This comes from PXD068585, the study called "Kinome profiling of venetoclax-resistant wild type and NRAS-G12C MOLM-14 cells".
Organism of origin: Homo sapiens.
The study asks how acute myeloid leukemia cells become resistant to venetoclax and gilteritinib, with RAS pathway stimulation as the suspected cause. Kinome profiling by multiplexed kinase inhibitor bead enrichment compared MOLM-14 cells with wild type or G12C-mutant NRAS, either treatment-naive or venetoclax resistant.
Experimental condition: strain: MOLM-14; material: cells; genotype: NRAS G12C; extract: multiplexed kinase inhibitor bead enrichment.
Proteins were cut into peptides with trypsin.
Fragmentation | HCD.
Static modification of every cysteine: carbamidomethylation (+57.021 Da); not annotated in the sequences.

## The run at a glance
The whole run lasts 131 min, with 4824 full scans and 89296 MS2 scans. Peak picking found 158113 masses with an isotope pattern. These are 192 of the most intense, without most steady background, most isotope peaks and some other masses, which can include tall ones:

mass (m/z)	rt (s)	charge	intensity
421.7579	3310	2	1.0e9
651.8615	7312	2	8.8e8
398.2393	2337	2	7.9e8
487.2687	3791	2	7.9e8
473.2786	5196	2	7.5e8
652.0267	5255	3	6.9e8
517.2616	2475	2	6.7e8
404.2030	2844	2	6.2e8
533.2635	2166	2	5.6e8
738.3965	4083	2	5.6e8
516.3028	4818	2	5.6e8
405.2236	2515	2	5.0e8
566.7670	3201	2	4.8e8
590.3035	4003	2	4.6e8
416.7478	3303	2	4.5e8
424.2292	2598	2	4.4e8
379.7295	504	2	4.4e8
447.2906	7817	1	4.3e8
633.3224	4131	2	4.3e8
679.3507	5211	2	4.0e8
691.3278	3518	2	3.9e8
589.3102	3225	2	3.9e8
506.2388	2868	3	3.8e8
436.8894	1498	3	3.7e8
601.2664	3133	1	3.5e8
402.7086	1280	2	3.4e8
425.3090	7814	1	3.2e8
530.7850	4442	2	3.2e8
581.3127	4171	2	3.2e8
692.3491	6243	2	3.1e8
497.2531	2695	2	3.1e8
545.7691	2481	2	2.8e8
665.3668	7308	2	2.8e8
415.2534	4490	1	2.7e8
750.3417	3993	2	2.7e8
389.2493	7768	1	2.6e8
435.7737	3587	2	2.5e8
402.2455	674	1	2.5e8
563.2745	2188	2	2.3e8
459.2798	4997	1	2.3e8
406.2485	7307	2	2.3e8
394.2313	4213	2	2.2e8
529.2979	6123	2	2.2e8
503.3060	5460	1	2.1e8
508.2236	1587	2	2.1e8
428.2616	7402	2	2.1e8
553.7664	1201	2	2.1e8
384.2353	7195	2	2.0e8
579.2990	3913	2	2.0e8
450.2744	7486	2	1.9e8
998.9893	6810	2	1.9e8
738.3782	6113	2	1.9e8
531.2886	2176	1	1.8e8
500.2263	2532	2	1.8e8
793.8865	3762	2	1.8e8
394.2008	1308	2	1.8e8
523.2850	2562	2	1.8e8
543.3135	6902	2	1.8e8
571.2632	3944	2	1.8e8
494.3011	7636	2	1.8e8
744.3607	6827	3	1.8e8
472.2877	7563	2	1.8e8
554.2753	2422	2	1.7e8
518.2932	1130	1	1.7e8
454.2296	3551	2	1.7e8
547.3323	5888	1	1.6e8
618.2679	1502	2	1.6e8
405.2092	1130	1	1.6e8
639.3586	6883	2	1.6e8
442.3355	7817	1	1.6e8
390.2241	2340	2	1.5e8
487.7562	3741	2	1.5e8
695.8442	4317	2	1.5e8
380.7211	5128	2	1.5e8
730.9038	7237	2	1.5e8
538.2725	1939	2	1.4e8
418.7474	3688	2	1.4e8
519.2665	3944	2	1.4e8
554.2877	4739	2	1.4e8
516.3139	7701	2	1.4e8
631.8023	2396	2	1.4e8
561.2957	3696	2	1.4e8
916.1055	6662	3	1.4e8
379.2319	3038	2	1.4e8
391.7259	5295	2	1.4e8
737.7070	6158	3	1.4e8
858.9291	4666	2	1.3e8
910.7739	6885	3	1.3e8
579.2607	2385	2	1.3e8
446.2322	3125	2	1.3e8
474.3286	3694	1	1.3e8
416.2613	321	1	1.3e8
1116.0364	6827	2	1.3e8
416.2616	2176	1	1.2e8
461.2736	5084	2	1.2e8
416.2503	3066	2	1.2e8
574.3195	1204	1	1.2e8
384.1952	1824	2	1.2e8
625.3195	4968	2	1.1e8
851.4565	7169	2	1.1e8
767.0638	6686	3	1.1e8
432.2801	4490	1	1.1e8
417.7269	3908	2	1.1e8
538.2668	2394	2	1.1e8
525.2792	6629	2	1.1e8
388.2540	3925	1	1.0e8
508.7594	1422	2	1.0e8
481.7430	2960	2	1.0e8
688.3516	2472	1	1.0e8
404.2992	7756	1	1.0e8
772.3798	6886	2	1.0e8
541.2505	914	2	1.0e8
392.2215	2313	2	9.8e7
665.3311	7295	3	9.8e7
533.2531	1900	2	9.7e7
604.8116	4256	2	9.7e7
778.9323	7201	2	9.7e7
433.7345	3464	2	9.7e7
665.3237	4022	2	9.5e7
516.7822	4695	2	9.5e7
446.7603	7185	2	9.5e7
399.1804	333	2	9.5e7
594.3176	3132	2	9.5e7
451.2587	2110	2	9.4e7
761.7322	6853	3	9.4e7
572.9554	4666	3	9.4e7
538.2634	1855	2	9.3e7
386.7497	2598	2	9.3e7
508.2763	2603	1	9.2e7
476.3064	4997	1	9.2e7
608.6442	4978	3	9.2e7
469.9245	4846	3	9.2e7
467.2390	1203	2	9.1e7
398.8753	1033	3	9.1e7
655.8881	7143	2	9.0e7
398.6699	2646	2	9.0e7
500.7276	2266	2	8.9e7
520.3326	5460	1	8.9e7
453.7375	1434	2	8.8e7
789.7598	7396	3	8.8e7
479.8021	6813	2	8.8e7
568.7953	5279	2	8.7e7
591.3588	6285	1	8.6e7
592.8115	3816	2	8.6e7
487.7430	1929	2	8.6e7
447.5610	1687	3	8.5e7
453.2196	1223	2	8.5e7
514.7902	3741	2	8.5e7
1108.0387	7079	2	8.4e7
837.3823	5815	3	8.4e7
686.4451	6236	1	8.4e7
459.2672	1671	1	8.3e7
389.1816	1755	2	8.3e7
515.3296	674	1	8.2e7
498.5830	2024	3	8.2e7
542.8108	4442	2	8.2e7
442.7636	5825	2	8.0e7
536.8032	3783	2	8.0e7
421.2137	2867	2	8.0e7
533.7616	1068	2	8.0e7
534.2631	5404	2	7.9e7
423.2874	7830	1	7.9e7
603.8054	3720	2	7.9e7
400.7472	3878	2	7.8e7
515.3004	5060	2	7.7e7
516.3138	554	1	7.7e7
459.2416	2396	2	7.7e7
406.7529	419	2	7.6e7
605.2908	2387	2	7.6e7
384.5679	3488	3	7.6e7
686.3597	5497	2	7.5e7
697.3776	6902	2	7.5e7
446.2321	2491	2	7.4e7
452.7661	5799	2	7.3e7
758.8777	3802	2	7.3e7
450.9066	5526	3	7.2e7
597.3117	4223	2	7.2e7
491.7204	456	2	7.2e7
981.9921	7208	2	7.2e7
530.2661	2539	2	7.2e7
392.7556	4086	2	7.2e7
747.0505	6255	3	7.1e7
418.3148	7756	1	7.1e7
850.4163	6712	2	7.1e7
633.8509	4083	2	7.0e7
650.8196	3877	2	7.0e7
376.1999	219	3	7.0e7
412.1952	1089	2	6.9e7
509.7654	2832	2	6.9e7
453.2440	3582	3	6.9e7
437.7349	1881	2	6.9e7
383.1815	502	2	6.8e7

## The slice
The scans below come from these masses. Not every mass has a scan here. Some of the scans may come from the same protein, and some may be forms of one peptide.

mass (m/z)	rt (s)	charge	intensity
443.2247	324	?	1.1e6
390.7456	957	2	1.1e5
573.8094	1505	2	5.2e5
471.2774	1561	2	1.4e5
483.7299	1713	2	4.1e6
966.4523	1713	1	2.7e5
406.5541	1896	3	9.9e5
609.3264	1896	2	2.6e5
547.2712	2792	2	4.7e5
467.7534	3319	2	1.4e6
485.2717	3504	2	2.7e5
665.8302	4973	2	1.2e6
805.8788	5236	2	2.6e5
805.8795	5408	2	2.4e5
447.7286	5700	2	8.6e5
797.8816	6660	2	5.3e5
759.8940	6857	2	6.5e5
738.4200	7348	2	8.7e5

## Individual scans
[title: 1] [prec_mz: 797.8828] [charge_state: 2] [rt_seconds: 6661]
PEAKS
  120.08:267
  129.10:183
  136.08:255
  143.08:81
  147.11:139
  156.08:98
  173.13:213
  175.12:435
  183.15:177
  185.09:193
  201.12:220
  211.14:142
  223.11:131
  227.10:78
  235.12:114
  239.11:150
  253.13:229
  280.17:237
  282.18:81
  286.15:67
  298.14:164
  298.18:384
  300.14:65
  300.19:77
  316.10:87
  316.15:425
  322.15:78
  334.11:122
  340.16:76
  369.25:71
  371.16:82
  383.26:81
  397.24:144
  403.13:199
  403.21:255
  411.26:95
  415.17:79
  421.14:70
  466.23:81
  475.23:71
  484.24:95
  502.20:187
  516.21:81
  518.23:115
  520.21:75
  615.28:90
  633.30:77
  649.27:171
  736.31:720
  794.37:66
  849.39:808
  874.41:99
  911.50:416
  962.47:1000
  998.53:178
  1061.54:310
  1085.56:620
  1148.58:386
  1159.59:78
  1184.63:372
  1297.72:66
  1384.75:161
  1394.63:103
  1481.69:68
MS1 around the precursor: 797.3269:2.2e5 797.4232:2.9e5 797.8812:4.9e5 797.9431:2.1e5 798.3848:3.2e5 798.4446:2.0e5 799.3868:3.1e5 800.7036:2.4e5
Peptide candidates: {"ISDMSVILSMDNNR": "high"}
Source protein: Keratin, type II cytoskeletal 71 (KRT71, Q3SY84) (or a close relative), a common contaminant
Peaks accounted for: 173.13 a2; 175.12 y1; 201.12 b2; 282.18 SVI-18 internal; 298.14 b3-18; 300.19 SVI internal; 316.10 SDM-18 internal; 316.15 b3; 334.11 SDM internal; 403.21 y3; 421.14 SDMS internal; 516.21 b5-18; 518.23 y4; 615.28 b6-18; 633.30 b6; 649.27 y5; 736.31 y6; 849.39 y7; 962.47 y8; 1061.54 y9; 1148.58 y10; 1394.63 y12; 1481.69 y13

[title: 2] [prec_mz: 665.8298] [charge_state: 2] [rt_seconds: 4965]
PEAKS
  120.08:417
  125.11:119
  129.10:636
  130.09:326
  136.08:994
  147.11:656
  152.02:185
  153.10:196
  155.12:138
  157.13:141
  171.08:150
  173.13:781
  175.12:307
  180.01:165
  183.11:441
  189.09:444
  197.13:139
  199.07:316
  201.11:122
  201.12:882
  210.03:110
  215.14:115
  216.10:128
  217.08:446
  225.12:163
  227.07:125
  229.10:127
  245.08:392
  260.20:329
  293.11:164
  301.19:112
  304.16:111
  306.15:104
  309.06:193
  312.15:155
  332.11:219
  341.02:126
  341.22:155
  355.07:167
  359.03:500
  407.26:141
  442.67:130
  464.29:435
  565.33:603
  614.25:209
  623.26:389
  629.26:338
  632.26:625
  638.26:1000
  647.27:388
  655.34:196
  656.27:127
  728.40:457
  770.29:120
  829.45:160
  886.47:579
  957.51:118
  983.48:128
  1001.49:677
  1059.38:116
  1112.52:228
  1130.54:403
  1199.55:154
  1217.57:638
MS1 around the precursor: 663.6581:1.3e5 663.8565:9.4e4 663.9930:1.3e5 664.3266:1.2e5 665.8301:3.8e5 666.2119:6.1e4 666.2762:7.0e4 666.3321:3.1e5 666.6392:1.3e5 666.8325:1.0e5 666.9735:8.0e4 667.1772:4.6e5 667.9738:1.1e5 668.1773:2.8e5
Peptide candidates: {"LSEDGTYTGFIK": "high"}
Source protein: Ras association domain-containing protein 5 (RASSF5, Q8WWW0)
Peaks accounted for: 120.08 immonium F; 129.10 y1-18; 130.09 y1-17; 136.08 immonium Y; 147.11 y1; 173.13 a2; 183.11 b2-18; 189.09 SE-28 internal; 199.07 SE-18 internal; 201.12 b2; 217.08 SE internal; 227.07 ED-18 internal; 245.08 ED internal; 260.20 y2; 306.15 TGF internal; 312.15 b3-18; 332.11 SED internal; 407.26 y3; 464.29 y4; 565.33 y5; 728.40 y6; 829.45 y7; 886.47 y8; 983.48 y9-18; 1001.49 y9; 1112.52 y10-18; 1130.54 y10; 1199.55 y11-18; 1217.57 y11

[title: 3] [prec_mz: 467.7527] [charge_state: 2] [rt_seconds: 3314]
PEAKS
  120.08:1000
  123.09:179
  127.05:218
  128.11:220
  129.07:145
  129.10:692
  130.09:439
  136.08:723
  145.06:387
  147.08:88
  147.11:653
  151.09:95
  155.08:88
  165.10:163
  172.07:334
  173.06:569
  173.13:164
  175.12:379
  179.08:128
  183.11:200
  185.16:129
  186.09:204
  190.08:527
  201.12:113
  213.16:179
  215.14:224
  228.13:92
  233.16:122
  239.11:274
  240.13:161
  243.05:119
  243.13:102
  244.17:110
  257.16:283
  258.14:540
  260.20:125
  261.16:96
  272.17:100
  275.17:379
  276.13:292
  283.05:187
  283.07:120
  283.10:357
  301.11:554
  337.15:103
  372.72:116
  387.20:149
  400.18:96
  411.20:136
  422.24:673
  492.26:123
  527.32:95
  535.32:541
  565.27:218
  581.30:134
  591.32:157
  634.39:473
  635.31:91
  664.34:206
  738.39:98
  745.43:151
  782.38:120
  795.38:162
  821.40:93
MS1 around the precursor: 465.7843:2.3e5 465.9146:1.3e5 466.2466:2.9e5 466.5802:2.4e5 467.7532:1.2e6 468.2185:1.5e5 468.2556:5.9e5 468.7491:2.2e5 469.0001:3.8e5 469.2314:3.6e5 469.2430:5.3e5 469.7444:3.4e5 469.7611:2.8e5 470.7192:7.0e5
Peptide candidates: {"DGQVLFQK": "high"}
Source protein: Ras association domain-containing protein 5 (RASSF5, Q8WWW0)
Peaks accounted for: 120.08 immonium F; 129.10 y1-18; 130.09 y1-17; 145.06 a2; 147.11 y1; 173.06 b2; 185.16 VL-28 internal; 186.09 GQ internal; 213.16 VL internal; 228.13 QV internal; 233.16 LF-28 internal; 257.16 y2-18; 258.14 y2-17; 261.16 LF internal; 275.17 y2; 276.13 FQ internal; 283.10 b3-18; 301.11 b3; 400.18 b4; 422.24 y3; 535.32 y4; 634.39 y5; 745.43 y6-17

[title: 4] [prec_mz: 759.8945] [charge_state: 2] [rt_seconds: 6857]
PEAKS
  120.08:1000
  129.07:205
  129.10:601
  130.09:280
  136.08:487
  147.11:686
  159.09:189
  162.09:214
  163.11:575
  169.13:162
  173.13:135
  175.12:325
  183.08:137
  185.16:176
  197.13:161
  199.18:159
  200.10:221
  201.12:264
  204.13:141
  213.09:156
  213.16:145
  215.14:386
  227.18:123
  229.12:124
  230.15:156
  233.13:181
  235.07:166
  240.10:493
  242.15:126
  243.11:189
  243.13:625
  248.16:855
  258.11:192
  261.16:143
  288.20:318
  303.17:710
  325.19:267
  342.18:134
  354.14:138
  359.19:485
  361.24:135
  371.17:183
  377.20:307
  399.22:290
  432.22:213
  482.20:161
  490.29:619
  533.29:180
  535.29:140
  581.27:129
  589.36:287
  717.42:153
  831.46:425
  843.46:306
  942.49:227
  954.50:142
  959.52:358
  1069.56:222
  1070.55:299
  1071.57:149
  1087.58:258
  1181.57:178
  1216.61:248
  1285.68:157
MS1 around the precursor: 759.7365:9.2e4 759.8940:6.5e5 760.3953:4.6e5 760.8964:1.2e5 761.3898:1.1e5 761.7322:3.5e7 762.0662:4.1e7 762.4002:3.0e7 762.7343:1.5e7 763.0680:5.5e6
Peptide candidates: {"[+42.0106]-FLEQQNQVLETK": "fairly high"}
Source protein: Keratin, type II cytoskeletal 71 (KRT71, Q3SY84) (or a close relative), a common contaminant
Peaks accounted for: 120.08 immonium F; 129.10 y1-18; 130.09 y1-17; 147.11 y1; 162.09 a1; 185.16 VL-28 internal; 213.16 VL internal; 215.14 LE-28 internal; 230.15 y2-18; 240.10 EQ-18 internal; 243.11 QN internal; 243.13 LE internal; 248.16 y2; 258.11 EQ internal; 303.17 b2; 342.18 NQV internal; 359.19 y3-18; 371.17 QQN internal; 377.20 y3; 432.22 b3; 490.29 y4; 535.29 y9-18^2+; 589.36 y5; 717.42 y6; 831.46 y7; 942.49 y8-17; 959.52 y8; 1069.56 y9-18; 1070.55 y9-17; 1087.58 y9; 1216.61 y10

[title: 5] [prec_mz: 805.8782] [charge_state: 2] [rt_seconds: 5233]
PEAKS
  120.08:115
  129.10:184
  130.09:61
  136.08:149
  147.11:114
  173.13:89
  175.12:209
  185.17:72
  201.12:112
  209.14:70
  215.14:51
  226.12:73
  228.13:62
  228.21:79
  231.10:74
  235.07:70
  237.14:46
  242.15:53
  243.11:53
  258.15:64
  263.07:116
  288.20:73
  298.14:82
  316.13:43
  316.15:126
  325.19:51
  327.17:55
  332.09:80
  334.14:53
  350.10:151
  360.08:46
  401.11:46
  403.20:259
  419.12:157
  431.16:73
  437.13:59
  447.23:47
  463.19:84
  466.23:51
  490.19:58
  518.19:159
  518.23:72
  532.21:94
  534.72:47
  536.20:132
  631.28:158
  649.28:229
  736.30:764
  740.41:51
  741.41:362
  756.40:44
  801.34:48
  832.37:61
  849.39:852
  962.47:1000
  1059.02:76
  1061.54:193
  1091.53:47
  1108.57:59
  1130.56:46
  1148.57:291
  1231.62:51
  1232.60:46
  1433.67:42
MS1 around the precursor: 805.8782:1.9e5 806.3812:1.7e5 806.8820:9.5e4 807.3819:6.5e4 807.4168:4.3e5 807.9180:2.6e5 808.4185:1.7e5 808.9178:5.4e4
Against scan 1, this peptide measures about 15.99 Da heavier. The peaks in common include scan 1's b3, y1, y3, y4, y6, y7, y9 and y10.
Peptide candidates: {"ISDM[+15.9949]SVILSMDNNR": "high"}
Source protein: Keratin, type II cytoskeletal 71 (KRT71, Q3SY84) (or a close relative), a common contaminant
Peaks accounted for: 173.13 a2; 175.12 y1; 201.12 b2; 235.07 M[+15.9949]S internal; 263.07 DM[+15.9949] internal; 298.14 b3-18; 316.13 M[+15.9949]SV-18 internal; 316.15 b3; 332.09 SDM[+15.9949]-18 internal; 334.14 M[+15.9949]SV internal; 350.10 SDM[+15.9949] internal; 403.20 y3; 437.13 SDM[+15.9949]S internal; 463.19 b4; 518.23 y4; 532.21 b5-18; 631.28 b6-18; 736.30 y6; 832.37 y7-17; 849.39 y7; 1061.54 y9; 1130.56 y10-18; 1148.57 y10; 1433.67 y13-64

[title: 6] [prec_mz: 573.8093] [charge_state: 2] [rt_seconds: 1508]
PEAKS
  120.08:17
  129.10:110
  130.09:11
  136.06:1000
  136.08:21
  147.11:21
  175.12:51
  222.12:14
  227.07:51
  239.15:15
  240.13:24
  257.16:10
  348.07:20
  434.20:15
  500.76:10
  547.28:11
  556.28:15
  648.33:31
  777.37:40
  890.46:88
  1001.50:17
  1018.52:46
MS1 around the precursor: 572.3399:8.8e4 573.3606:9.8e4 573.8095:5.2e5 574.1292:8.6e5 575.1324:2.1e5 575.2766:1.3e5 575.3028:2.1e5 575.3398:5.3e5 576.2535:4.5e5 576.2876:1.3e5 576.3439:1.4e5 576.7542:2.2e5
Peptide candidates: {"KQLETLSGDR": "high"}
Source protein: Keratin, type II cytoskeletal 71 (KRT71, Q3SY84) (or a close relative), a common contaminant
Peaks accounted for: 175.12 y1; 239.15 b2-18; 240.13 b2-17; 257.16 b2; 434.20 y4; 500.76 y9-18^2+; 547.28 y5; 648.33 y6; 777.37 y7; 890.46 y8; 1001.50 y9-17; 1018.52 y9

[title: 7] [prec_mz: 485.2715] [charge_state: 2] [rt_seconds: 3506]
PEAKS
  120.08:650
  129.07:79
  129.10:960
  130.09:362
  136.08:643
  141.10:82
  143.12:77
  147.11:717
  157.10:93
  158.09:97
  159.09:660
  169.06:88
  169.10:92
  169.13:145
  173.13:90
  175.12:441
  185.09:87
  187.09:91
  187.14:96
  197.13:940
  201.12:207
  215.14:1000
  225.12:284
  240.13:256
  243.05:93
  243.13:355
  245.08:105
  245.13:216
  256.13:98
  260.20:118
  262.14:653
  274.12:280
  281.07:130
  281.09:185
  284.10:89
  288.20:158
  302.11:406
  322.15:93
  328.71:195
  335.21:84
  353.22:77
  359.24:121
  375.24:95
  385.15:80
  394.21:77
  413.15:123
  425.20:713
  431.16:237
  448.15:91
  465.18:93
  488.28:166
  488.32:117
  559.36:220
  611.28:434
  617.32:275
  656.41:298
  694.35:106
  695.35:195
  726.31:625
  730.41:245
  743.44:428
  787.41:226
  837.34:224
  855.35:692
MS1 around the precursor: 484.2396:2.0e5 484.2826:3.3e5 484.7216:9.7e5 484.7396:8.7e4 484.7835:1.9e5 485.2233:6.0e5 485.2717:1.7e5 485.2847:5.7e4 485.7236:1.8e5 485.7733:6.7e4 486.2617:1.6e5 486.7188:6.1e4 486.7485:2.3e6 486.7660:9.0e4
Peptide candidates: {"[-17.0265]-QKLEEALR": "fairly high"}
Source protein: Ras association domain-containing protein 5 (RASSF5, Q8WWW0) (or a close relative)
Peaks accounted for: 158.09 y1-17; 175.12 y1; 240.13 b2; 288.20 y2; 335.21 b3-18; 353.22 b3; 359.24 y3; 488.28 y4; 617.32 y5; 730.41 y6

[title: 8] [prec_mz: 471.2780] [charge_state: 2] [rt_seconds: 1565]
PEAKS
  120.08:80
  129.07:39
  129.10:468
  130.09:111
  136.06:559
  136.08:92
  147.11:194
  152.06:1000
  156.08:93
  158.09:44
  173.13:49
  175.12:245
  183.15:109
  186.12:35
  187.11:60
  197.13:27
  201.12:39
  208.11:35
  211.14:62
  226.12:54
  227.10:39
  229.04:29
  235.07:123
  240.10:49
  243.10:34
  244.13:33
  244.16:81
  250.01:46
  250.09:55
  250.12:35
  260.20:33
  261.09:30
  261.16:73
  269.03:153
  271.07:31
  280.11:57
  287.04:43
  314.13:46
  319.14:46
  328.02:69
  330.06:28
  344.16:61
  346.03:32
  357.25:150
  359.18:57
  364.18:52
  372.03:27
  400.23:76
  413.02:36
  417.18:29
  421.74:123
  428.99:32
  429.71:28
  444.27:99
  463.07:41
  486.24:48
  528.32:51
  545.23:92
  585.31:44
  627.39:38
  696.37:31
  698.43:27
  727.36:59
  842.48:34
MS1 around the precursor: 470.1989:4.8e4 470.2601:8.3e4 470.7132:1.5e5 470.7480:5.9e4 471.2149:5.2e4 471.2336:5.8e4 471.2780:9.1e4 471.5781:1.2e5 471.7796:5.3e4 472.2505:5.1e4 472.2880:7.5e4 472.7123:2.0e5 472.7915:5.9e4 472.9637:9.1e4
Peptide candidates: {"VPEMKLPK": "fairly high"}
Source protein: Periaxin (PRX, Q9BXM0)
Peaks accounted for: 129.10 y1-18; 130.09 y1-17; 147.11 y1; 197.13 b2; 244.16 y2; 357.25 y3; 421.74 y7^2+; 585.31 b5; 842.48 y7

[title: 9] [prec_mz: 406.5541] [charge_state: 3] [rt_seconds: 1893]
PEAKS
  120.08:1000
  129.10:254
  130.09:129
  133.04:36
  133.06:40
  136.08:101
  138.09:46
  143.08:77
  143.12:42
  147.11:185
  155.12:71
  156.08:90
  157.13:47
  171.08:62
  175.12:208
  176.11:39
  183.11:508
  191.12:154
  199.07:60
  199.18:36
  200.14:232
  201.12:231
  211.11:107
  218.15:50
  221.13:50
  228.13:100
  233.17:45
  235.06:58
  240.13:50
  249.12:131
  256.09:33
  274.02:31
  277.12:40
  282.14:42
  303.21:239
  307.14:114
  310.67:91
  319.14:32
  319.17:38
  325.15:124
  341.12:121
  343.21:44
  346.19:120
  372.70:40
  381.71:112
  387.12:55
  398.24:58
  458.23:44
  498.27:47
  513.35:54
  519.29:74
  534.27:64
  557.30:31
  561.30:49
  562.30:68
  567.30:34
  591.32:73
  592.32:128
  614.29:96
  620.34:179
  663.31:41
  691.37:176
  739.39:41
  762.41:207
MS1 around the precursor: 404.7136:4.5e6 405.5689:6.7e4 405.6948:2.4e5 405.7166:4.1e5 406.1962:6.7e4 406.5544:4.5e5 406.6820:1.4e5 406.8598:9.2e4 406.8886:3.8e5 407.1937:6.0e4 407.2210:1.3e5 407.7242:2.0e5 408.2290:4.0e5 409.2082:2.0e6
Peptide candidates: {"EVNLAATTDKR": "high"}
Source protein: Ras association domain-containing protein 5 (RASSF5, Q8WWW0)
Peaks accounted for: 175.12 y1; 201.12 a2; 211.11 b2-18; 303.21 y2; 310.67 y5^2+; 325.15 b3-18; 346.19 y6^2+; 372.70 y7-18^2+; 381.71 y7^2+; 398.24 VNLA internal; 519.29 y4; 620.34 y5; 691.37 y6; 762.41 y7

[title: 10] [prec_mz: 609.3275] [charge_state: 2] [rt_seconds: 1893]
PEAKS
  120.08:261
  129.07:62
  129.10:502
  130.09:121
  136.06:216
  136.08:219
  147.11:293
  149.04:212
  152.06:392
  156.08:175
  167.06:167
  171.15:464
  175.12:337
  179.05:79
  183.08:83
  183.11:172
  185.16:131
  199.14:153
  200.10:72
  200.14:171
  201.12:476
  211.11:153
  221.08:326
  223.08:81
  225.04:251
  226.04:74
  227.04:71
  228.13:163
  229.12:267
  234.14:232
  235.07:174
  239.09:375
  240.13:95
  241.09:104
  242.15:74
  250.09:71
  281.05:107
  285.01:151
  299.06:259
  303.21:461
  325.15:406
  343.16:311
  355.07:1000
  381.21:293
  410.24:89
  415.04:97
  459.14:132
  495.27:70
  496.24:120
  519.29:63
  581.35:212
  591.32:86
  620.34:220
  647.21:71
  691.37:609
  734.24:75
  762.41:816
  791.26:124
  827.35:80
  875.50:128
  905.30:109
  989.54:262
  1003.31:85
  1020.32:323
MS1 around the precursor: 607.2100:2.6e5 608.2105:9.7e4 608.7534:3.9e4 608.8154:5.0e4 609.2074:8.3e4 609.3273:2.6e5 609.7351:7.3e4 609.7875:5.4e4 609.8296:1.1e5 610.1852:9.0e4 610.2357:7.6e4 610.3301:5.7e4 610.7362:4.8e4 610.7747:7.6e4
Same neutral mass as scan 9, at another charge and at about the same time. Shared peaks include that scan's y1, y2, y4, y5, y6 and y7.
Peptide candidates: {"EVNLAATTDKR": "high"}
Source protein: Ras association domain-containing protein 5 (RASSF5, Q8WWW0)
Peaks accounted for: 175.12 y1; 201.12 a2; 211.11 b2-18; 229.12 b2; 303.21 y2; 325.15 b3-18; 343.16 b3; 495.27 y9^2+; 519.29 y4; 620.34 y5; 691.37 y6; 762.41 y7; 875.50 y8; 989.54 y9

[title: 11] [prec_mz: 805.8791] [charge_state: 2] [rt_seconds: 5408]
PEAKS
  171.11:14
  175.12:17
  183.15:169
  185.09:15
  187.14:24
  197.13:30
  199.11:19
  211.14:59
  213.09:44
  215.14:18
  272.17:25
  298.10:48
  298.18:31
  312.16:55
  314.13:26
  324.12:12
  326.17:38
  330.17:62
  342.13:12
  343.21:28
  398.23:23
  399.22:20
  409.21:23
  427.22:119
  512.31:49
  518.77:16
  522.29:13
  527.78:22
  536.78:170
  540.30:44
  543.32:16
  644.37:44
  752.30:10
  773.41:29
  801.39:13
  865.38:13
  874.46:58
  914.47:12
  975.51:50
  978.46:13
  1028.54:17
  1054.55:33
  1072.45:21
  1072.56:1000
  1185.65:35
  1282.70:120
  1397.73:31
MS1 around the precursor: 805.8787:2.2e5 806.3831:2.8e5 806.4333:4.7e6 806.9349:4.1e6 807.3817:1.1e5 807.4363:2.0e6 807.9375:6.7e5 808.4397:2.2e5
Against scan 1, this peptide measures about 15.99 Da heavier. Recurring here: that scan's y1. Moved by the same mass: scan 1's y6 to 752.30, y7 to 865.38, y8 to 978.46.
Peptide candidates: {"ISDMSVILSM[+15.9949]DNNR": "medium"}
Source protein: Keratin, type II cytoskeletal 71 (KRT71, Q3SY84) (or a close relative), a common contaminant, if the peptide is right
Peaks accounted for: 175.12 y1; 752.30 y6; 801.39 y7-64; 865.38 y7; 914.47 y8-64; 978.46 y8

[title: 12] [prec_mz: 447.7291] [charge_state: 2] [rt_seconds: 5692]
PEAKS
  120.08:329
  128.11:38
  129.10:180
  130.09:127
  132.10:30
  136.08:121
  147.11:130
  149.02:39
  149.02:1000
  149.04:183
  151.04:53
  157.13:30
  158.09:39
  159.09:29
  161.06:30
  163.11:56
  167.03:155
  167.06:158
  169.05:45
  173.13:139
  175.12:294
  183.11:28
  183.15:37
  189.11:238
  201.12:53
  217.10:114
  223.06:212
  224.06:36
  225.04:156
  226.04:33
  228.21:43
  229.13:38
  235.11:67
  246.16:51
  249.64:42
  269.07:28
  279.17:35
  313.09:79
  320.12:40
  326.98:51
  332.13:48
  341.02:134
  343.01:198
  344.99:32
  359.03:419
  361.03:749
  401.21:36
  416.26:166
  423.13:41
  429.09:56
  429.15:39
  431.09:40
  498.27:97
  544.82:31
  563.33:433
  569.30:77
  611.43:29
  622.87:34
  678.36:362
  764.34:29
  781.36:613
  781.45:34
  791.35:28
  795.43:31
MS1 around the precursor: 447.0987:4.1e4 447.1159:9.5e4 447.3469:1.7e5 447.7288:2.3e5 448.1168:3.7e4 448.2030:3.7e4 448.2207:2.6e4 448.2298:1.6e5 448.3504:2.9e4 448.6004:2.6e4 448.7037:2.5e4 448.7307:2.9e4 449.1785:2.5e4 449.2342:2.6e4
Peptide candidates: {"M[+15.9949]PSFGLAR": "fairly high"}
Source protein: Periaxin (PRX, Q9BXM0)
Peaks accounted for: 120.08 immonium F; 158.09 y1-17; 175.12 y1; 217.10 a2; 229.13 y2-17; 246.16 y2; 332.13 b3; 416.26 y4; 563.33 y5

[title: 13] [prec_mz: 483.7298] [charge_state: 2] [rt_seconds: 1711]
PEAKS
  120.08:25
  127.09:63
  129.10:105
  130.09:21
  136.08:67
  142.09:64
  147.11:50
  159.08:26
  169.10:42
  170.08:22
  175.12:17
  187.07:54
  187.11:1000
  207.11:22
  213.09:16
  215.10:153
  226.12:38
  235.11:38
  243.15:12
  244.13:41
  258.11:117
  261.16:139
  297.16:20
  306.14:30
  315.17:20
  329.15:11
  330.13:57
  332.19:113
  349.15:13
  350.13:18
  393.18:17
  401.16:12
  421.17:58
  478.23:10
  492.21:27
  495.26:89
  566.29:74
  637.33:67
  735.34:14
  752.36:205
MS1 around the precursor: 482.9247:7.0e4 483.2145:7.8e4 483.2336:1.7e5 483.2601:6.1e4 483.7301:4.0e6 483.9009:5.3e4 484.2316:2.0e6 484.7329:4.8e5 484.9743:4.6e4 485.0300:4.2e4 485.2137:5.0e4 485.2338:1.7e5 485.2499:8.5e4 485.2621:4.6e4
Peptide candidates: {"DVDAAYANK": "high"}
Source protein: Keratin, type II cytoskeletal 71 (KRT71, Q3SY84) (or a close relative), a common contaminant
Peaks accounted for: 129.10 y1-18; 130.09 y1-17; 136.08 immonium Y; 147.11 y1; 159.08 DA-28 internal; 187.07 DA internal; 187.11 a2; 207.11 AY-28 internal; 215.10 b2; 235.11 AY internal; 243.15 y2-18; 244.13 y2-17; 258.11 DAA internal; 261.16 y2; 306.14 AAY internal; 315.17 y3-17; 330.13 b3; 332.19 y3; 349.15 YAN internal; 401.16 b4; 421.17 DAAY internal; 478.23 y4-17; 495.26 y4; 566.29 y5; 637.33 y6; 735.34 y7-17; 752.36 y7

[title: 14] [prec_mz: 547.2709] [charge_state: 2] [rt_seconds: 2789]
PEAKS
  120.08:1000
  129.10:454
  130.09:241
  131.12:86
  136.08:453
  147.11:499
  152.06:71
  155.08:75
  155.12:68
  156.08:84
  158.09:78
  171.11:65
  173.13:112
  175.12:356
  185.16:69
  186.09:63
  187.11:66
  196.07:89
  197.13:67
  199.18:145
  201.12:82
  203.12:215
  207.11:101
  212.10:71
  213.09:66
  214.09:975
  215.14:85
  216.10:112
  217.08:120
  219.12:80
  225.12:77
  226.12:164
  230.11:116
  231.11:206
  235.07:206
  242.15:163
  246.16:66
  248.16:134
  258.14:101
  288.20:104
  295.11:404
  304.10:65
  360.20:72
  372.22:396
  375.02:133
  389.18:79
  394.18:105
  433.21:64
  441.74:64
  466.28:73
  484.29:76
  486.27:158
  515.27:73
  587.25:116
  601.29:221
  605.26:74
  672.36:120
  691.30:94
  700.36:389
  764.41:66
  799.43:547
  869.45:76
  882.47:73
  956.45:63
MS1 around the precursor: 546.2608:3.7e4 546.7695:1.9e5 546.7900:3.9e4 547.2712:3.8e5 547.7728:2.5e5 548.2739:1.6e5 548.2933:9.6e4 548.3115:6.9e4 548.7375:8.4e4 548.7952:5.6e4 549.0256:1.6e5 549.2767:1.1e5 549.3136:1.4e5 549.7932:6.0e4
Peptide candidates: {"FM[+15.9949]VVDNPQK": "high"}
Source protein: Ras association domain-containing protein 5 (RASSF5, Q8WWW0)
Peaks accounted for: 120.08 immonium F; 129.10 y1-18; 130.09 y1-17; 147.11 y1; 231.11 b2-64; 258.14 y2-17; 295.11 b2; 372.22 y3; 394.18 b3; 486.27 y4; 515.27 prec-64^2+; 601.29 y5; 700.36 y6; 799.43 y7; 882.47 y8-64

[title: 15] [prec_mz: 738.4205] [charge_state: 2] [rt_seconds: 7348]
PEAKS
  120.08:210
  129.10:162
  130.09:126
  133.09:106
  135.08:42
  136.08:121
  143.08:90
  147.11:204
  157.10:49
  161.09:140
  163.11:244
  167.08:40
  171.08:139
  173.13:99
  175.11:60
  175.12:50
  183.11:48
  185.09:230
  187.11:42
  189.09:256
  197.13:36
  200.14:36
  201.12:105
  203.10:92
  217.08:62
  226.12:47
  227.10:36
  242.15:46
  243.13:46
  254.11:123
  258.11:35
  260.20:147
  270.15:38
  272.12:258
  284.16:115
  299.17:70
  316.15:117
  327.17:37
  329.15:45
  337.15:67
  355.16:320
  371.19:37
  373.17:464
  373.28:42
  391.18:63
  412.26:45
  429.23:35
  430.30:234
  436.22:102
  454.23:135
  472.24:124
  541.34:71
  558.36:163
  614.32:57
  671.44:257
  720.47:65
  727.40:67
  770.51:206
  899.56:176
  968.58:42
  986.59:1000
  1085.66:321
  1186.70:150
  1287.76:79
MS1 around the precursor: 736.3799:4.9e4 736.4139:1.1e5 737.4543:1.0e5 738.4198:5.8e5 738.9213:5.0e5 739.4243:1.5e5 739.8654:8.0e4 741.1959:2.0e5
Peptide candidates: {"STTTVSEVIQGLLK": "high"}
Source protein: Ras association domain-containing protein 5 (RASSF5, Q8WWW0)
Peaks accounted for: 129.10 y1-18; 130.09 y1-17; 147.11 y1; 161.09 a2; 171.08 b2-18; 173.13 TV-28 internal; 175.11 TT-28 internal; 183.11 TV-18 internal; 185.09 TT-18 internal; 187.11 VS internal; 189.09 b2; 201.12 TV internal; 203.10 TT internal; 217.08 SE internal; 242.15 IQ internal; 260.20 y2; 272.12 b3-18; 299.17 IQG internal; 316.15 VSE internal; 373.17 b4-18; 373.28 y3; 391.18 b4; 412.26 IQGL internal; 429.23 SEVI internal; 430.30 y4; 472.24 b5-18; 541.34 y5-17; 558.36 y5; 671.44 y6; 770.51 y7; 899.56 y8; 968.58 y9-18; 986.59 y9; 1085.66 y10; 1186.70 y11; 1287.76 y12

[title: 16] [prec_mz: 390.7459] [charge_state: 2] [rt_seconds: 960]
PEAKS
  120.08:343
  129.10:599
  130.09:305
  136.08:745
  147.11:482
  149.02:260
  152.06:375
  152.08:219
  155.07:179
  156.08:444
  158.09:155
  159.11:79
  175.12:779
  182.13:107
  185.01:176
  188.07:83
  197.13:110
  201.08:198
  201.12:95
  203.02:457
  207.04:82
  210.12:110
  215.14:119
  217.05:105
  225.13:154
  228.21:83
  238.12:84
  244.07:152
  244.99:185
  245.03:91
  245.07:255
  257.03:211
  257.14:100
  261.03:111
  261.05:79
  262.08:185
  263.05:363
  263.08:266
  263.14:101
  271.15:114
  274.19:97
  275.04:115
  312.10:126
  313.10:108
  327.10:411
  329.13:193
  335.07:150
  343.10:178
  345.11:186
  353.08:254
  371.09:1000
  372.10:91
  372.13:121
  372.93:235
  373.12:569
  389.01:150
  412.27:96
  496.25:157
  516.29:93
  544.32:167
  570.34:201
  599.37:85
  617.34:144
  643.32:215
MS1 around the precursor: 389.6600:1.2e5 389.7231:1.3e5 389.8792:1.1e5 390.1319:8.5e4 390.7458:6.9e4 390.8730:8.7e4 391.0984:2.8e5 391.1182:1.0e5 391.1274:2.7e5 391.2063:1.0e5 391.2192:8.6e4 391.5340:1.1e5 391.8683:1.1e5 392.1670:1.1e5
Peptide candidates: {"KAGHLVR": "medium"}
Source protein: Isoform 3 of HMG box transcription factor BBX (BBX, Q8WY36-3), if the peptide is right
Peaks accounted for: 158.09 y1-17; 175.12 y1; 182.13 b2-18; 274.19 y2

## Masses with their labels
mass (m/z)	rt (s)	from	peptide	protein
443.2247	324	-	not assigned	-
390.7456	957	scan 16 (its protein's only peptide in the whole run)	KAGHLVR (uncertain)	BBX, if the peptide is right (rests on one peptide)
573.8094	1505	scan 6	KQLETLSGDR	KRT71 (or a close relative), a contaminant
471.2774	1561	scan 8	VPEMKLPK	PRX
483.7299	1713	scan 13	DVDAAYANK	KRT71 (or a close relative), a contaminant
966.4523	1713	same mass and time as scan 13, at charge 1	DVDAAYANK	KRT71 (or a close relative), a contaminant
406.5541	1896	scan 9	EVNLAATTDKR	RASSF5
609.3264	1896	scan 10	EVNLAATTDKR	RASSF5
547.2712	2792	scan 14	FM[+15.9949]VVDNPQK	RASSF5
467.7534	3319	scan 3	DGQVLFQK	RASSF5
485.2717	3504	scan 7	[-17.0265]-QKLEEALR	RASSF5 (or a close relative)
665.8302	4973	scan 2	LSEDGTYTGFIK	RASSF5
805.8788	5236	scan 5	ISDM[+15.9949]SVILSMDNNR	KRT71 (or a close relative), a contaminant
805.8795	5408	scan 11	ISDMSVILSM[+15.9949]DNNR (uncertain)	KRT71 (or a close relative), a contaminant, if the peptide is right
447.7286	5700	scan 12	M[+15.9949]PSFGLAR	PRX
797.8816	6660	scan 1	ISDMSVILSMDNNR	KRT71 (or a close relative), a contaminant
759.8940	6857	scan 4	[+42.0106]-FLEQQNQVLETK	KRT71 (or a close relative), a contaminant
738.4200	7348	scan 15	STTTVSEVIQGLLK	RASSF5

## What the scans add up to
- Scans 1, 4, 5, 6 and 13: 4 peptides of Keratin, type II cytoskeletal 71 (KRT71, Q3SY84), a common contaminant. These scans cover residues 150-161, 190-199, 240-248 and 280-293 of its 523 residues. 2 of the peptides could also come from a close relative. Scan 11 may belong here too.
- Scans 2, 3, 7, 9, 10, 14 and 15: 6 peptides of Ras association domain-containing protein 5 (RASSF5, Q8WWW0). These scans cover residues 230-241, 267-277, 294-307, 309-317, 327-334 and 404-411 of its 418 residues. 1 of the peptides could also come from a close relative.
- Scans 8 and 12: 2 peptides of Periaxin (PRX, Q9BXM0). These scans cover residues 582-589 and 1063-1070 of its 1461 residues.